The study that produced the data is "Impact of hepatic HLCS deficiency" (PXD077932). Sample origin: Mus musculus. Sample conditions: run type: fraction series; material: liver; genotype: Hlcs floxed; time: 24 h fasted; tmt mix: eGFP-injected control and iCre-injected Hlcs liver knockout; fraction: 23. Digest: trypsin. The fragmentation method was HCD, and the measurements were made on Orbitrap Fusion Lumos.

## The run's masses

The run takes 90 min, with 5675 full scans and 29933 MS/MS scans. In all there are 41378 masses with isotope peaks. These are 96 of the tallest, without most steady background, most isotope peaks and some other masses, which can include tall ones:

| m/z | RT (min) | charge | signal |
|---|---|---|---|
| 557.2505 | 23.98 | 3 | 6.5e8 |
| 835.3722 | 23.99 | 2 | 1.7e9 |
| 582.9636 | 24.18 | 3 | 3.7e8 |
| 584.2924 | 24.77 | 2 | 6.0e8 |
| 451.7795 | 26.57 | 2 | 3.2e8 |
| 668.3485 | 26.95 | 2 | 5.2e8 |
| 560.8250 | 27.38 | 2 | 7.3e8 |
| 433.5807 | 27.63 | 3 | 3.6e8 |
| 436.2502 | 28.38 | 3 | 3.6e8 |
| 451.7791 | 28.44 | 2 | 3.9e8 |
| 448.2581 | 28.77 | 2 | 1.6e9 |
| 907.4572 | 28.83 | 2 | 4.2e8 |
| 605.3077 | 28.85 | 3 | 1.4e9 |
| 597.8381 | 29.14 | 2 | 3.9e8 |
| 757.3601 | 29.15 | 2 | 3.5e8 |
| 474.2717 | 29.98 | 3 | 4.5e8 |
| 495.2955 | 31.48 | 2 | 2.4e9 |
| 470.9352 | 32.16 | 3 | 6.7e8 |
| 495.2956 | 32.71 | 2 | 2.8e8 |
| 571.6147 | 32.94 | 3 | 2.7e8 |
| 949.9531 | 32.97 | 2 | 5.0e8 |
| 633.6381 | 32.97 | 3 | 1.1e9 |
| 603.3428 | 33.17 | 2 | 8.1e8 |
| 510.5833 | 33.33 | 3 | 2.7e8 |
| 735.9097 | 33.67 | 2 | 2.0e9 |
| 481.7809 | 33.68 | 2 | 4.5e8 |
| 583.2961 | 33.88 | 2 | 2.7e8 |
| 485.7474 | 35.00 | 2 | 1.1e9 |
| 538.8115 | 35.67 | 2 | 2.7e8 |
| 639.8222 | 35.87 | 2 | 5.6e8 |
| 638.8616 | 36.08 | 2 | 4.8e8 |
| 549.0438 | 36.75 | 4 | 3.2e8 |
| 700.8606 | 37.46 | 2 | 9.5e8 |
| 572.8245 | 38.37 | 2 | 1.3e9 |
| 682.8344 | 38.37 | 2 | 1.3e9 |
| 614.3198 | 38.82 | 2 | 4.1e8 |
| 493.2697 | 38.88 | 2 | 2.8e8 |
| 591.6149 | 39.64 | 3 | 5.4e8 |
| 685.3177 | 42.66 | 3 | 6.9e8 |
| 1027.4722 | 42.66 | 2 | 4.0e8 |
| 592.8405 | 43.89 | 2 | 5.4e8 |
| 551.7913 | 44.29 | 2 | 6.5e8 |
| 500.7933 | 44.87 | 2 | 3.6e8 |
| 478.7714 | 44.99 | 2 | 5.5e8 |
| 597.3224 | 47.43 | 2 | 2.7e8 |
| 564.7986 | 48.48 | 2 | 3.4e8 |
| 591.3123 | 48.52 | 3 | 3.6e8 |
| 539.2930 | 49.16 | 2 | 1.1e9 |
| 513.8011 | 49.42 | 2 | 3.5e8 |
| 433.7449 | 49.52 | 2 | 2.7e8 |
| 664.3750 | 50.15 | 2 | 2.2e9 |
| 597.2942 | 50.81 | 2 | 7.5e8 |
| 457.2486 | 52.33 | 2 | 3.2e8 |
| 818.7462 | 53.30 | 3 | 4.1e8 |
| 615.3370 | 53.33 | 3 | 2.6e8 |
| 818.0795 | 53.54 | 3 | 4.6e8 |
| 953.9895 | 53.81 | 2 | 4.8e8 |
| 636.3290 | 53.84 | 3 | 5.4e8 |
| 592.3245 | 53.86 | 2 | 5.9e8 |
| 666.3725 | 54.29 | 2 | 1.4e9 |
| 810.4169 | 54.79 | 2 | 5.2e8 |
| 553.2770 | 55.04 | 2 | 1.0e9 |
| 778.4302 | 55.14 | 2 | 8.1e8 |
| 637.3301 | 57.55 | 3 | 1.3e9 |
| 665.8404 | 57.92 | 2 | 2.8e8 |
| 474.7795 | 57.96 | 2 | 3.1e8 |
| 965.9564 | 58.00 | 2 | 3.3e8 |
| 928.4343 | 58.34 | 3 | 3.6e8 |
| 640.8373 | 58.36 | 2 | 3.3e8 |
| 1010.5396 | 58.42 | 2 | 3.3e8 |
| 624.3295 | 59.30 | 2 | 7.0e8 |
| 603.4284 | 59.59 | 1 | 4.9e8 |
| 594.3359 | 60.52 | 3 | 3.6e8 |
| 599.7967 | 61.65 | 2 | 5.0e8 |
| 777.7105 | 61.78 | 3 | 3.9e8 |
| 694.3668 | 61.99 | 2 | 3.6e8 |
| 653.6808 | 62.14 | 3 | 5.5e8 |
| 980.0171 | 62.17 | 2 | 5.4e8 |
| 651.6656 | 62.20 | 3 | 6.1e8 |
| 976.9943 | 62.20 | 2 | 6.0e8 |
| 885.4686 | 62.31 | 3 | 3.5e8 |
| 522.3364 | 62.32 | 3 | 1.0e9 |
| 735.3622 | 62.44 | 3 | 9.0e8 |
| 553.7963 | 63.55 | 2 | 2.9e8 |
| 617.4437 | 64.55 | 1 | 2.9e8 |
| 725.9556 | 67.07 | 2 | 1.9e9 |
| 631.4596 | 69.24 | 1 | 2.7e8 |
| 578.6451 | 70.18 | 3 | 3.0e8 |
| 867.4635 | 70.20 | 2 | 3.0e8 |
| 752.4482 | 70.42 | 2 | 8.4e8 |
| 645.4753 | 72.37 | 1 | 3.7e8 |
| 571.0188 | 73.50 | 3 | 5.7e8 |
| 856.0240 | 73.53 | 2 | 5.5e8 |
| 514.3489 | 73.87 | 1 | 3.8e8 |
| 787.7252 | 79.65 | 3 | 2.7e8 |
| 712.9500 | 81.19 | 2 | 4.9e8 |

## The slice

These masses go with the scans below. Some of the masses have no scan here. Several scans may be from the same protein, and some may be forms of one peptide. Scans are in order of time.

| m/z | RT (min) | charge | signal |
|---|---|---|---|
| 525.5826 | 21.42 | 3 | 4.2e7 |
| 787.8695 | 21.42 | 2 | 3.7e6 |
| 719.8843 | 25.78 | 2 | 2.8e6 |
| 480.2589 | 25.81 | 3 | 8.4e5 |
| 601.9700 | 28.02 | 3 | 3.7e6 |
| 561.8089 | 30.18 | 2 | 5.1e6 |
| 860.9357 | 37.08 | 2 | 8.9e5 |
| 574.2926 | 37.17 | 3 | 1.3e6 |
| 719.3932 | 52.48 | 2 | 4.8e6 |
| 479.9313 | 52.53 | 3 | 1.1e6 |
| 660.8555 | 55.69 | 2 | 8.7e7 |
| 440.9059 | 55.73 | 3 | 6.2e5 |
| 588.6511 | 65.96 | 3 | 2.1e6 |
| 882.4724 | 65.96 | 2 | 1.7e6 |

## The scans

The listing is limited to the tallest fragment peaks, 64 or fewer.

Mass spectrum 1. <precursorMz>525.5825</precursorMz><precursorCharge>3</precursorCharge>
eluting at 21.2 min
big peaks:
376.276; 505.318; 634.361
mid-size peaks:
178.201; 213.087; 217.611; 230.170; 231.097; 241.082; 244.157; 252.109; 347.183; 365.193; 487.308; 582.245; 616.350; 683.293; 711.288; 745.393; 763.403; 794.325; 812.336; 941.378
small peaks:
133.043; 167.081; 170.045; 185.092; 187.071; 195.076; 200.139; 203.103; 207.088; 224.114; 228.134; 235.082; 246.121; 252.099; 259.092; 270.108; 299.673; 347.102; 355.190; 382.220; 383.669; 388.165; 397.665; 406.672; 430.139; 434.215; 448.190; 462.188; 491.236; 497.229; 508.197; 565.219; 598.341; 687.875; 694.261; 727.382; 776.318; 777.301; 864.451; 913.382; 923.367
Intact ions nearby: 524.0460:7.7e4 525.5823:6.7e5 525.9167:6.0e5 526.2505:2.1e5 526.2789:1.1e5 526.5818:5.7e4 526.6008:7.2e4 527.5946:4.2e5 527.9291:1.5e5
Match: HNLC[Carbamidomethyl]GETEEEK[TMT6plex] (0.99)
Matched peaks: 376.276 (y1), 505.318 (y2), 634.361 (y3), 252.109 (b2), 711.288 (b6), 582.245 (b5), 794.325 (b7-H2O), 347.183 (b3-H2O), 230.170 (intact tag), 487.308 (y2-H2O), 616.350 (y3-H2O), 365.193 (b3), 763.403 (y4), 745.393 (y4-H2O), 213.087 (int ET-H2O), 231.097 (int ET), 244.157 (y2-H2O²⁺), 241.082 (int EE-H2O), 812.336 (b7), 941.378 (b8), 683.293 (a6), 203.103 (int ET-CO), 864.451 (y5), 187.071 (int GE), 694.261 (b6-NH3), 235.082 (b2-NH3), 133.043 (C(cam) immonium), 347.102 (int C[Carbamidomethyl]GE), 200.139 (int NL-CO), 259.092 (int EE), 508.197 (b4-NH3), 388.165 (int NLC[Carbamidomethyl]), 462.188 (b8-H2O²⁺), 397.665 (b7-H2O²⁺), 923.367 (b8-H2O), 406.672 (b7²⁺), 565.219 (b5-NH3), 913.382 (a8), 228.134 (int NL), 224.114 (a2)

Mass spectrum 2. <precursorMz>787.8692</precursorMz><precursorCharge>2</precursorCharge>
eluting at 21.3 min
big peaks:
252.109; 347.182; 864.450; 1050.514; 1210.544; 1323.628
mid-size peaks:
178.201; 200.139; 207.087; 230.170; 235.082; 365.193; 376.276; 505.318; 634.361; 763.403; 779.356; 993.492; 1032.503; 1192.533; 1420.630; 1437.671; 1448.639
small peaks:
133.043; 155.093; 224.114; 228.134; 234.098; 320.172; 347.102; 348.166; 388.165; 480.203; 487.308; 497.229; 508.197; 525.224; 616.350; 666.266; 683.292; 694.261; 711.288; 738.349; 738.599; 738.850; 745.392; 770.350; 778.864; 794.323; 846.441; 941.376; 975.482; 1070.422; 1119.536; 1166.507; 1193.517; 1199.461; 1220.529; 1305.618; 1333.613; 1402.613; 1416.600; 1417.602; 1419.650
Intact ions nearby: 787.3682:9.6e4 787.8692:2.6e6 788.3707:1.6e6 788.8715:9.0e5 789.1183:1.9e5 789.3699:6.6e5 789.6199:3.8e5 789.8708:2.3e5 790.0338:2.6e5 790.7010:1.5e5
The same neutral mass as scan 1, at another charge and at about the same time. The peaks in common include scan 1's b3, b6, b8, y1, y2, y3, y4 and y5.
Match: HNLC[Carbamidomethyl]GETEEEK[TMT6plex] (0.99)
Matched peaks: 252.109 (b2), 1210.544 (y8), 1050.514 (y7), 1323.628 (y9), 864.450 (y5), 347.182 (b3-H2O), 376.276 (y1), 1437.671 (y10), 634.361 (y3), 505.318 (y2), 230.170 (intact tag), 763.403 (y4), 235.082 (b2-NH3), 365.193 (b3), 993.492 (y6), 779.356 (parent-NH3²⁺), 200.139 (int NL-CO), 1192.533 (y8-H2O), 1032.503 (y7-H2O), 348.166 (b3-NH3), 1193.517 (y8-NH3), 224.114 (a2), 347.102 (int C[Carbamidomethyl]GE), 525.224 (b4), 778.864 (parent-H2O²⁺), 616.350 (y3-H2O), 975.482 (y6-H2O), 1305.618 (y9-H2O), 497.229 (a4), 711.288 (b6), 745.392 (y4-H2O), 228.134 (int NL), 133.043 (C(cam) immonium), 1419.650 (y10-H2O), 846.441 (y5-H2O), 941.376 (b8), 487.308 (y2-H2O), 388.165 (int NLC[Carbamidomethyl]), 694.261 (b6-NH3), 234.098 (b2-H2O), 1199.461 (b10), 683.292 (a6), 508.197 (b4-NH3), 794.323 (b7-H2O), 1070.422 (b9)

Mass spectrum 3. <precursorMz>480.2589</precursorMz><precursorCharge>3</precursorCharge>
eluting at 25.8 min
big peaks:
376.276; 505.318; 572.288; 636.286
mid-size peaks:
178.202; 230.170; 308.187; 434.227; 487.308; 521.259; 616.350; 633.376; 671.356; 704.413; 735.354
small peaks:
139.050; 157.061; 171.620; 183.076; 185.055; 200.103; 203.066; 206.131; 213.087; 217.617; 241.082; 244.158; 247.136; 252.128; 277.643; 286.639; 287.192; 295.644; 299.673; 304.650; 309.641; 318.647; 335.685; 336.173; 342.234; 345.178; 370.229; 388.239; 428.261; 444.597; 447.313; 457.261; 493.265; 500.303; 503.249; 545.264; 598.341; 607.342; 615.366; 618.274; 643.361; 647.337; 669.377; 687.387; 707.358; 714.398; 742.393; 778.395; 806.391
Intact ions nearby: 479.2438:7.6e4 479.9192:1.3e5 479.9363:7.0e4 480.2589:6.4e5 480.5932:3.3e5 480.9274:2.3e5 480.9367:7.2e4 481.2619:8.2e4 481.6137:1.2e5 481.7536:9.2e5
Match: [TMT6plex]-GM[Oxidation]SDVAQEK[TMT6plex] (0.99)
Matched peaks: 636.286 (b4), 572.288 (b4-CH4SO), 505.318 (y2), 376.276 (y1), 616.350 (y3-NH3), 633.376 (y3), 735.354 (b5), 230.170 (intact tag), 434.227 (b2), 671.356 (b5-CH4SO), 704.413 (y4), 308.187 (y3-H2O²⁺), 487.308 (y2-H2O), 521.259 (b3), 806.391 (b6), 742.393 (b6-CH4SO), 287.192 (b1), 707.358 (a5), 615.366 (y3-H2O), 200.103 (int AQ), 503.249 (b3-H2O), 687.387 (y4-NH3), 244.158 (y2-H2O²⁺), 457.261 (b3-CH4SO), 185.055 (int SD-H2O), 370.229 (b2-CH4SO), 778.395 (a6), 203.066 (int SD), 618.274 (b4-H2O), 493.265 (a3)

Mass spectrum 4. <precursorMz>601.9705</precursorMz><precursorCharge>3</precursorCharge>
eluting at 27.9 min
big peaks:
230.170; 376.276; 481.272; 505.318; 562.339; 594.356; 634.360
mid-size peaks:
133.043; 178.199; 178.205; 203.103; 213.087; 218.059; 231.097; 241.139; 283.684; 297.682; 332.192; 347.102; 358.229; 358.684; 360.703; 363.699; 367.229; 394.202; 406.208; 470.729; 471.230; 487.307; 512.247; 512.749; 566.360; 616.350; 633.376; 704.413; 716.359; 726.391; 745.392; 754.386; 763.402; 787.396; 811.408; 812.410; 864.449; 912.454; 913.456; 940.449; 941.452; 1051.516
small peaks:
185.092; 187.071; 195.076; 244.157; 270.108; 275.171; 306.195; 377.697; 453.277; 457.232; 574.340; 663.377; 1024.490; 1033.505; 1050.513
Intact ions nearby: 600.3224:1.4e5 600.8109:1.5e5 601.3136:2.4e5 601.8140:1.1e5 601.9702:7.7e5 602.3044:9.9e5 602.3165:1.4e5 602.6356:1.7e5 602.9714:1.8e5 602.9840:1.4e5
Relative to scan 1, the neutral mass is about 229.16 Da heavier. The peaks in common include that scan's y1, y2, y3, y4 and y5. Shifted by that mass: that scan's b2 to 481.272, b3 to 594.356, b5 to 811.408, b6 to 940.449.
Match: [TMT6plex]-HNLC[Carbamidomethyl]GETEEEK[TMT6plex] (0.99)
Matched peaks: 376.276 (y1), 481.272 (b2), 634.360 (y3), 505.318 (y2), 594.356 (b3), 230.170 (intact tag), 367.229 (b1), 763.402 (y4), 241.139 (b2²⁺), 864.449 (y5), 754.386 (b4), 566.360 (a3), 133.043 (C(cam) immonium), 940.449 (b6), 811.408 (b5), 745.392 (y4-H2O), 487.307 (y2-H2O), 297.682 (b3²⁺), 231.097 (int ET), 913.456 (a6 isotope), 616.350 (y3-H2O), 406.208 (b5²⁺), 912.454 (a6), 726.391 (a4), 213.087 (int ET-H2O), 512.749 (b7-H2O²⁺ isotope), 203.103 (int ET-CO), 347.102 (int C[Carbamidomethyl]GE), 512.247 (b7-H2O²⁺), 470.729 (b6²⁺), 218.059 (int C[Carbamidomethyl]G), 1050.513 (y7), 377.697 (b4²⁺), 187.071 (int GE), 453.277 (a2), 244.157 (y2-H2O²⁺)

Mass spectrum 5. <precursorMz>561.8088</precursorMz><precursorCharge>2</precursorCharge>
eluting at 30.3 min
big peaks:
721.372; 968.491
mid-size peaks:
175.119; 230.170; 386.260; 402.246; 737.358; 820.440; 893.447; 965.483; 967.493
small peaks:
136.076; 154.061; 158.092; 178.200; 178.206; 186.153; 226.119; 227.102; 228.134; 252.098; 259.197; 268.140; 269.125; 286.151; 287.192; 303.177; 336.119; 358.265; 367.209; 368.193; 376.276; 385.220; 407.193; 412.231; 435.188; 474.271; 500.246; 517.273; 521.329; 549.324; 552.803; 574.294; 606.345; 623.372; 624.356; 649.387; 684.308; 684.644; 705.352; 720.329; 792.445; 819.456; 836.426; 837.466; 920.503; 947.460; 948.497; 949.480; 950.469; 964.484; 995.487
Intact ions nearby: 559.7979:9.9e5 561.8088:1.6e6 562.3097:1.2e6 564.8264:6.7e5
Match: [TMT6plex]-GVYGDVQR (0.99)
Matched peaks: 721.372 (b5), 402.246 (y3), 175.119 (y1), 820.440 (b6), 386.260 (b2), 230.170 (intact tag), 737.358 (y6), 549.324 (b3), 358.265 (a2), 287.192 (b1), 606.345 (b4), 286.151 (y2-NH3), 948.497 (b7), 792.445 (a6), 836.426 (y7), 158.092 (y1-NH3), 574.294 (y5), 920.503 (a7), 336.119 (int YGD), 136.076 (Y immonium), 521.329 (a3), 303.177 (y2), 228.134 (int VQ), 385.220 (y3-NH3), 500.246 (y4-NH3), 259.197 (a1), 552.803 (parent-H2O²⁺), 435.188 (int VYGD), 517.273 (y4), 720.329 (y6-NH3)

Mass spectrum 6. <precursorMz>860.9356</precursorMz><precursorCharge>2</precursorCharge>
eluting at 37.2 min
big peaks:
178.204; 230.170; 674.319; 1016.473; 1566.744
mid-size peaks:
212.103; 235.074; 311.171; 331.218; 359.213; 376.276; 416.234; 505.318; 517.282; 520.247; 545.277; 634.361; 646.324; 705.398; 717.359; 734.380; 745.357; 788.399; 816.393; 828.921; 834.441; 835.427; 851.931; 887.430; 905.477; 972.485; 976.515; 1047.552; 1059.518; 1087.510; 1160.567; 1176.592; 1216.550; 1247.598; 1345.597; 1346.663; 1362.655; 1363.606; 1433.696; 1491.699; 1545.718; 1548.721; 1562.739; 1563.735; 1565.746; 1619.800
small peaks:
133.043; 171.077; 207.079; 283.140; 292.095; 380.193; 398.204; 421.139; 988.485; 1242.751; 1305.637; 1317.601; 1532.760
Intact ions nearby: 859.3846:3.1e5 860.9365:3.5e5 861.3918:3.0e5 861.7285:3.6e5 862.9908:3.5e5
Match: [TMT6plex]-EGEEAAAEAEEK[TMT6plex] (0.99)
Matched peaks: 230.170 (intact tag), 674.319 (b4), 1016.473 (b8), 745.357 (b5), 376.276 (y1), 705.398 (y4), 905.477 (y6), 816.393 (b6), 887.430 (b7), 976.515 (y7), 1362.655 (y11), 545.277 (b3), 1047.552 (y8), 851.931 (parent-H2O²⁺), 1087.510 (b9), 1216.550 (b10), 359.213 (b1), 505.318 (y2), 1345.597 (b11), 834.441 (y5), 331.218 (a1), 634.361 (y3), 1059.518 (a9), 646.324 (a4), 416.234 (b2), 1176.592 (y9), 788.399 (a6), 517.282 (a3), 717.359 (a5), 988.485 (a8), 1305.637 (y10), 1317.601 (a11)

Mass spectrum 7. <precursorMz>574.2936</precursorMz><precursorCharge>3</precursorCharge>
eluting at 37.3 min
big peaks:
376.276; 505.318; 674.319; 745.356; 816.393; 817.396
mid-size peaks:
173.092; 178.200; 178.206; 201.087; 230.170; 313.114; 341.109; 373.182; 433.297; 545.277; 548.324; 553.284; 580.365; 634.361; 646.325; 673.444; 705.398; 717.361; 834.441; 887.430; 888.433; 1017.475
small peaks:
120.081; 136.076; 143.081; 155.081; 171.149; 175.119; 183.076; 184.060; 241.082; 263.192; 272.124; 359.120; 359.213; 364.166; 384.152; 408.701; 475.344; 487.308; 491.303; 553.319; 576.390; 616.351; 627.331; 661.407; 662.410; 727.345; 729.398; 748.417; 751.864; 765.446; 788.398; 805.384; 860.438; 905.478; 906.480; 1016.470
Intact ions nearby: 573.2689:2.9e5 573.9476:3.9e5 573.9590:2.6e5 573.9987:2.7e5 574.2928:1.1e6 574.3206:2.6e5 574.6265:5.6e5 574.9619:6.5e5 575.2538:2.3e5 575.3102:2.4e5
Same neutral mass as scan 6, at another charge and at about the same time. The peaks in common include that scan's b7, b8, y1, y2, y3, y4, y5 and y6.
Match: [TMT6plex]-EGEEAAAEAEEK[TMT6plex] (0.99)
Matched peaks: 376.276 (y1), 745.356 (b5), 674.319 (b4), 817.396 (b6 isotope), 816.393 (b6), 505.318 (y2), 634.361 (y3), 230.170 (intact tag), 705.398 (y4), 887.430 (b7), 201.087 (int EA), 545.277 (b3), 173.092 (int EA-CO), 834.441 (y5), 646.325 (a4), 717.361 (a5), 487.308 (y2-H2O), 1016.470 (b8), 616.351 (y3-H2O), 788.398 (a6), 727.345 (b5-H2O), 905.478 (y6), 143.081 (int AA), 359.213 (b1), 183.076 (int EA-H2O), 272.124 (int EAA)

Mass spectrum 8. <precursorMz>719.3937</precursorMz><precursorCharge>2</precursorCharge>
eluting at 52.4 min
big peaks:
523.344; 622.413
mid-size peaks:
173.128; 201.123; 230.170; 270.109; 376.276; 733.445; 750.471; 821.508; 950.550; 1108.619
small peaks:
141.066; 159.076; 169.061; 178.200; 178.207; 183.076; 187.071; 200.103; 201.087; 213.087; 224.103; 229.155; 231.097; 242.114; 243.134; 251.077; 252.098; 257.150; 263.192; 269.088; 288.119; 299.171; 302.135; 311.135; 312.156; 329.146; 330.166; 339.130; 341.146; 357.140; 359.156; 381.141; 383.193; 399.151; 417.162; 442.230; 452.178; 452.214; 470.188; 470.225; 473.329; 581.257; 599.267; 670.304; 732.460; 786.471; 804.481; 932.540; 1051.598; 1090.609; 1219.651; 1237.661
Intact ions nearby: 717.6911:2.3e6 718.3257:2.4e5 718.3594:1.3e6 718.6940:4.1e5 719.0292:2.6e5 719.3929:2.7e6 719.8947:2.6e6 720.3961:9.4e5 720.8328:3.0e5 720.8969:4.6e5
Match: SLEGTEAQVFK[TMT6plex] (0.99)
Matched peaks: 523.344 (y2), 622.413 (y3), 821.508 (y5), 376.276 (y1), 173.128 (a2), 750.471 (y4), 230.170 (intact tag), 950.550 (y6), 733.445 (y4-NH3), 201.123 (b2), 270.109 (int EGT-H2O), 1108.619 (y8), 1051.598 (y7), 732.460 (y4-H2O), 288.119 (int EGT), 312.156 (b3-H2O), 1237.661 (y9), 330.166 (b3), 470.225 (b5-H2O), 187.071 (int EG), 200.103 (int AQ), 932.540 (y6-H2O), 169.061 (int EG-H2O), 231.097 (int TE), 599.267 (b6-H2O), 311.135 (int EAQ-H2O), 243.134 (int LE), 1090.609 (y8-H2O), 213.087 (int TE-H2O), 359.156 (int GTEA), 329.146 (int EAQ), 804.481 (y5-NH3), 141.066 (int GT-H2O), 1219.651 (y9-H2O), 159.076 (int GT), 183.076 (int EA-H2O), 302.135 (int TEA), 417.162 (int EGTE), 201.087 (int EA), 670.304 (b7-H2O), 299.171 (int AQV)

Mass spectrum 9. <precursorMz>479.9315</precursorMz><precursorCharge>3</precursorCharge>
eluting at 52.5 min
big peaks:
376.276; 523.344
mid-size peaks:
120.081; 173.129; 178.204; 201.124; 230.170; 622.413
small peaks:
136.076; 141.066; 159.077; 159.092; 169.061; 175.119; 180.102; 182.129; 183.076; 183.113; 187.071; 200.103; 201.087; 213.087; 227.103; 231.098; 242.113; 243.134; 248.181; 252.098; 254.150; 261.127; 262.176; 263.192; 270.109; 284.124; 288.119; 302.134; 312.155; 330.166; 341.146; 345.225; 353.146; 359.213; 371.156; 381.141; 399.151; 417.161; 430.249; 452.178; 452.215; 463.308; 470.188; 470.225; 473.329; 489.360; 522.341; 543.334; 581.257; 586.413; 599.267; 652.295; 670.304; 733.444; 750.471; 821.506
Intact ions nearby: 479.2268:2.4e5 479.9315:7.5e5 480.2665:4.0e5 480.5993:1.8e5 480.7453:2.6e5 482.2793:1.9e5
Same neutral mass as scan 8, at another charge and at about the same time. The peaks in common include scan 8's b2, b3, y1, y2, y3, y4 and y5.
Match: SLEGTEAQVFK[TMT6plex] (0.99)
Matched peaks: 523.344 (y2), 376.276 (y1), 173.129 (a2), 622.413 (y3), 120.081 (F immonium), 230.170 (intact tag), 201.124 (b2), 270.109 (int EGT-H2O), 733.444 (y4-NH3), 183.113 (b2-H2O), 599.267 (b6-H2O), 750.471 (y4), 288.119 (int EGT), 470.225 (b5-H2O), 200.103 (int AQ), 231.098 (int TE), 821.506 (y5), 159.077 (int GT), 183.076 (int EA-H2O), 213.087 (int TE-H2O), 201.087 (int EA), 330.166 (b3), 169.061 (int EG-H2O), 243.134 (int LE), 262.176 (y2²⁺), 417.161 (int EGTE), 670.304 (b7-H2O), 302.134 (int TEA), 141.066 (int GT-H2O), 312.155 (b3-H2O), 187.071 (int EG), 284.124 (int TEA-H2O)

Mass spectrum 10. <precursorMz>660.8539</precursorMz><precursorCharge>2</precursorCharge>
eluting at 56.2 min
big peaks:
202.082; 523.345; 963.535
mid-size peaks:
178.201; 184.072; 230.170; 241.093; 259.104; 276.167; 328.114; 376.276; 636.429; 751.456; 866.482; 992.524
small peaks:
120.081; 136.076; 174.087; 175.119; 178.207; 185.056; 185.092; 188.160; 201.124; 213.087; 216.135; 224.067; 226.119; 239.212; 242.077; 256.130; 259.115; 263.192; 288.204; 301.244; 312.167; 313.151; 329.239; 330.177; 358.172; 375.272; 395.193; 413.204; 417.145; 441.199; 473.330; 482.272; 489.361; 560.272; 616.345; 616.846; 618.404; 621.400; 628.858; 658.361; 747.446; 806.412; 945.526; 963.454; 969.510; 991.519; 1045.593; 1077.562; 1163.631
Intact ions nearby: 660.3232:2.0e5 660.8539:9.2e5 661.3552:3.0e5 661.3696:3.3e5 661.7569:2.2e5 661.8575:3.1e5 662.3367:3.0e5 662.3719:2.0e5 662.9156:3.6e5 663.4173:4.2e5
Match: NSGVPDDIFK[TMT6plex] (0.99)
Matched peaks: 963.535 (y6), 202.082 (b2), 523.345 (y2), 259.104 (b3), 376.276 (y1), 230.170 (intact tag), 751.456 (y4), 636.429 (y3), 328.114 (int PDD), 866.482 (y5), 184.072 (b2-H2O), 241.093 (b3-H2O), 242.077 (b3-NH3), 213.087 (int PD), 330.177 (a4), 185.056 (b2-NH3), 174.087 (a2), 120.081 (F immonium), 441.199 (int PDDI), 185.092 (int PD-CO), 482.272 (y6²⁺), 358.172 (b4), 945.526 (y6-H2O)

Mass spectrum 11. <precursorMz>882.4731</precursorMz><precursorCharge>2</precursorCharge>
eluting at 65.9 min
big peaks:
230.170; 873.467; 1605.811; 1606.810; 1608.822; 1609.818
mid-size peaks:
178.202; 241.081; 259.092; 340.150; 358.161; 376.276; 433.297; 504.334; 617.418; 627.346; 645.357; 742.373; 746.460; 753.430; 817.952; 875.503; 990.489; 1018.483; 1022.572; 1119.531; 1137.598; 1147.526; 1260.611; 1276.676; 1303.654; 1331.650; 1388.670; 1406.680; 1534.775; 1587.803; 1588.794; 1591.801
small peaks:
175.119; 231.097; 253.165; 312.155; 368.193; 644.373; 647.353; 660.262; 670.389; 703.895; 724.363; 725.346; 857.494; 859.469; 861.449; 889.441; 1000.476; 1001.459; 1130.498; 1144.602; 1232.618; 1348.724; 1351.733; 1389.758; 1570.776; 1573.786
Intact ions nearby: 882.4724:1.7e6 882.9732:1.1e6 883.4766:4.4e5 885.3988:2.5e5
Match: EEVLRDFEELAGK[TMT6plex] (0.99)
Matched peaks: 873.467 (parent-H2O²⁺), 230.170 (intact tag), 1137.598 (y8), 504.334 (y3), 753.430 (y11²⁺), 433.297 (y2), 259.092 (b2), 1022.572 (y7), 1147.526 (b9), 746.460 (y5), 617.418 (y4), 742.373 (b6), 875.503 (y6), 817.952 (y12²⁺), 376.276 (y1), 1018.483 (b8), 1388.670 (b12), 627.346 (b5), 358.161 (b3), 1276.676 (y9-NH3), 990.489 (a8), 1119.531 (a9), 340.150 (b3-H2O), 1303.654 (a11), 1260.611 (b10), 1331.650 (b11), 241.081 (b2-H2O), 1232.618 (a10), 231.097 (a2), 703.895 (y10²⁺), 725.346 (b6-NH3), 857.494 (y6-H2O), 889.441 (b7), 647.353 (y9²⁺), 1389.758 (y10-NH3), 861.449 (a7), 724.363 (b6-H2O), 1001.459 (b8-NH3), 1130.498 (b9-NH3), 1000.476 (b8-H2O)

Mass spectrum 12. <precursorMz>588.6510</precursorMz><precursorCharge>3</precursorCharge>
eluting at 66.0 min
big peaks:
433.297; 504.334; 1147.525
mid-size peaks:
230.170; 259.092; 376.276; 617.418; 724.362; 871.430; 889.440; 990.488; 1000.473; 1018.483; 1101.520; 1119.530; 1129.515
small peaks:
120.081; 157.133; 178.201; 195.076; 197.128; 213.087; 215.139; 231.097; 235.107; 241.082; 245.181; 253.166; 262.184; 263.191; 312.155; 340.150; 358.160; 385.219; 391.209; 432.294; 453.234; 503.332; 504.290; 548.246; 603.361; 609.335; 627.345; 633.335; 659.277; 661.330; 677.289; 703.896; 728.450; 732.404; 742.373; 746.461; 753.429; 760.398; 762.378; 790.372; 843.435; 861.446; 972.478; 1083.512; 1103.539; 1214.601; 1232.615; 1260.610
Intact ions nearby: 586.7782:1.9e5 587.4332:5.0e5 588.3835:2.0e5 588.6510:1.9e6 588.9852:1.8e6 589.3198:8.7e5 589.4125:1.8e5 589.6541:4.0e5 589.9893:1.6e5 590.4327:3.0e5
The same neutral mass as scan 11, in a different charge state and at about the same time. Shared peaks include scan 11's b10, y1, y2, y3, y4, y5, y10²⁺ and y11²⁺.
Match: EEVLRDFEELAGK[TMT6plex] (0.99)
Matched peaks: 433.297 (y2), 504.334 (y3), 1147.525 (b9), 1119.530 (a9), 1018.483 (b8), 1129.515 (b9-H2O), 1000.473 (b8-H2O), 889.440 (b7), 871.430 (b7-H2O), 376.276 (y1), 724.362 (b6-H2O), 617.418 (y4), 230.170 (intact tag), 990.488 (a8), 259.092 (b2), 231.097 (a2), 753.429 (y11²⁺), 861.446 (a7), 241.082 (b2-H2O), 120.081 (F immonium), 742.373 (b6), 746.461 (y5), 548.246 (int RDFE), 703.896 (y10²⁺), 340.150 (b3-H2O), 1232.615 (a10), 627.345 (b5), 609.335 (b5-H2O), 1260.610 (b10), 358.160 (b3), 728.450 (y5-H2O), 453.234 (b4-H2O), 385.219 (int LRD)

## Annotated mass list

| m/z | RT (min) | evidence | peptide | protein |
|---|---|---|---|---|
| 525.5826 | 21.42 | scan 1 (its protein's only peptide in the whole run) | HNLC[Carbamidomethyl]GETEEEK[TMT6plex] | Gstm4 (rests on one peptide) |
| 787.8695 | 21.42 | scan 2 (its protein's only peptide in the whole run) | HNLC[Carbamidomethyl]GETEEEK[TMT6plex] | Gstm4 (rests on one peptide) |
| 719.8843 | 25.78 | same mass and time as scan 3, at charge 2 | [TMT6plex]-GM[Oxidation]SDVAQEK[TMT6plex] | Flii |
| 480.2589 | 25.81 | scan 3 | [TMT6plex]-GM[Oxidation]SDVAQEK[TMT6plex] | Flii |
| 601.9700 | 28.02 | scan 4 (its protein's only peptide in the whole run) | [TMT6plex]-HNLC[Carbamidomethyl]GETEEEK[TMT6plex] | Gstm4 (rests on one peptide) |
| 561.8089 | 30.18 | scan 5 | [TMT6plex]-GVYGDVQR | Ptbp1 (or a close relative) |
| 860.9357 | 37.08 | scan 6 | [TMT6plex]-EGEEAAAEAEEK[TMT6plex] | Flii |
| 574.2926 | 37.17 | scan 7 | [TMT6plex]-EGEEAAAEAEEK[TMT6plex] | Flii |
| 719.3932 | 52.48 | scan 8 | SLEGTEAQVFK[TMT6plex] | Flii |
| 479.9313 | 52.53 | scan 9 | SLEGTEAQVFK[TMT6plex] | Flii |
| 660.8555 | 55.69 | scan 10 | NSGVPDDIFK[TMT6plex] | Flii |
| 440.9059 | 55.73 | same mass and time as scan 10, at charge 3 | NSGVPDDIFK[TMT6plex] | Flii |
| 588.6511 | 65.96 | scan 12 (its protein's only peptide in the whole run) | EEVLRDFEELAGK[TMT6plex] | Thumpd3 (rests on one peptide) |
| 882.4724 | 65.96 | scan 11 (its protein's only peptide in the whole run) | EEVLRDFEELAGK[TMT6plex] | Thumpd3 (rests on one peptide) |

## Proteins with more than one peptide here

- Scans 3, 6, 7, 8, 9 and 10: 4 peptides of Protein flightless-1 homolog (Flii, Q9JJ28). These scans cover residues 93-102, 448-456, 822-832 and 965-976 of its 1271 residues.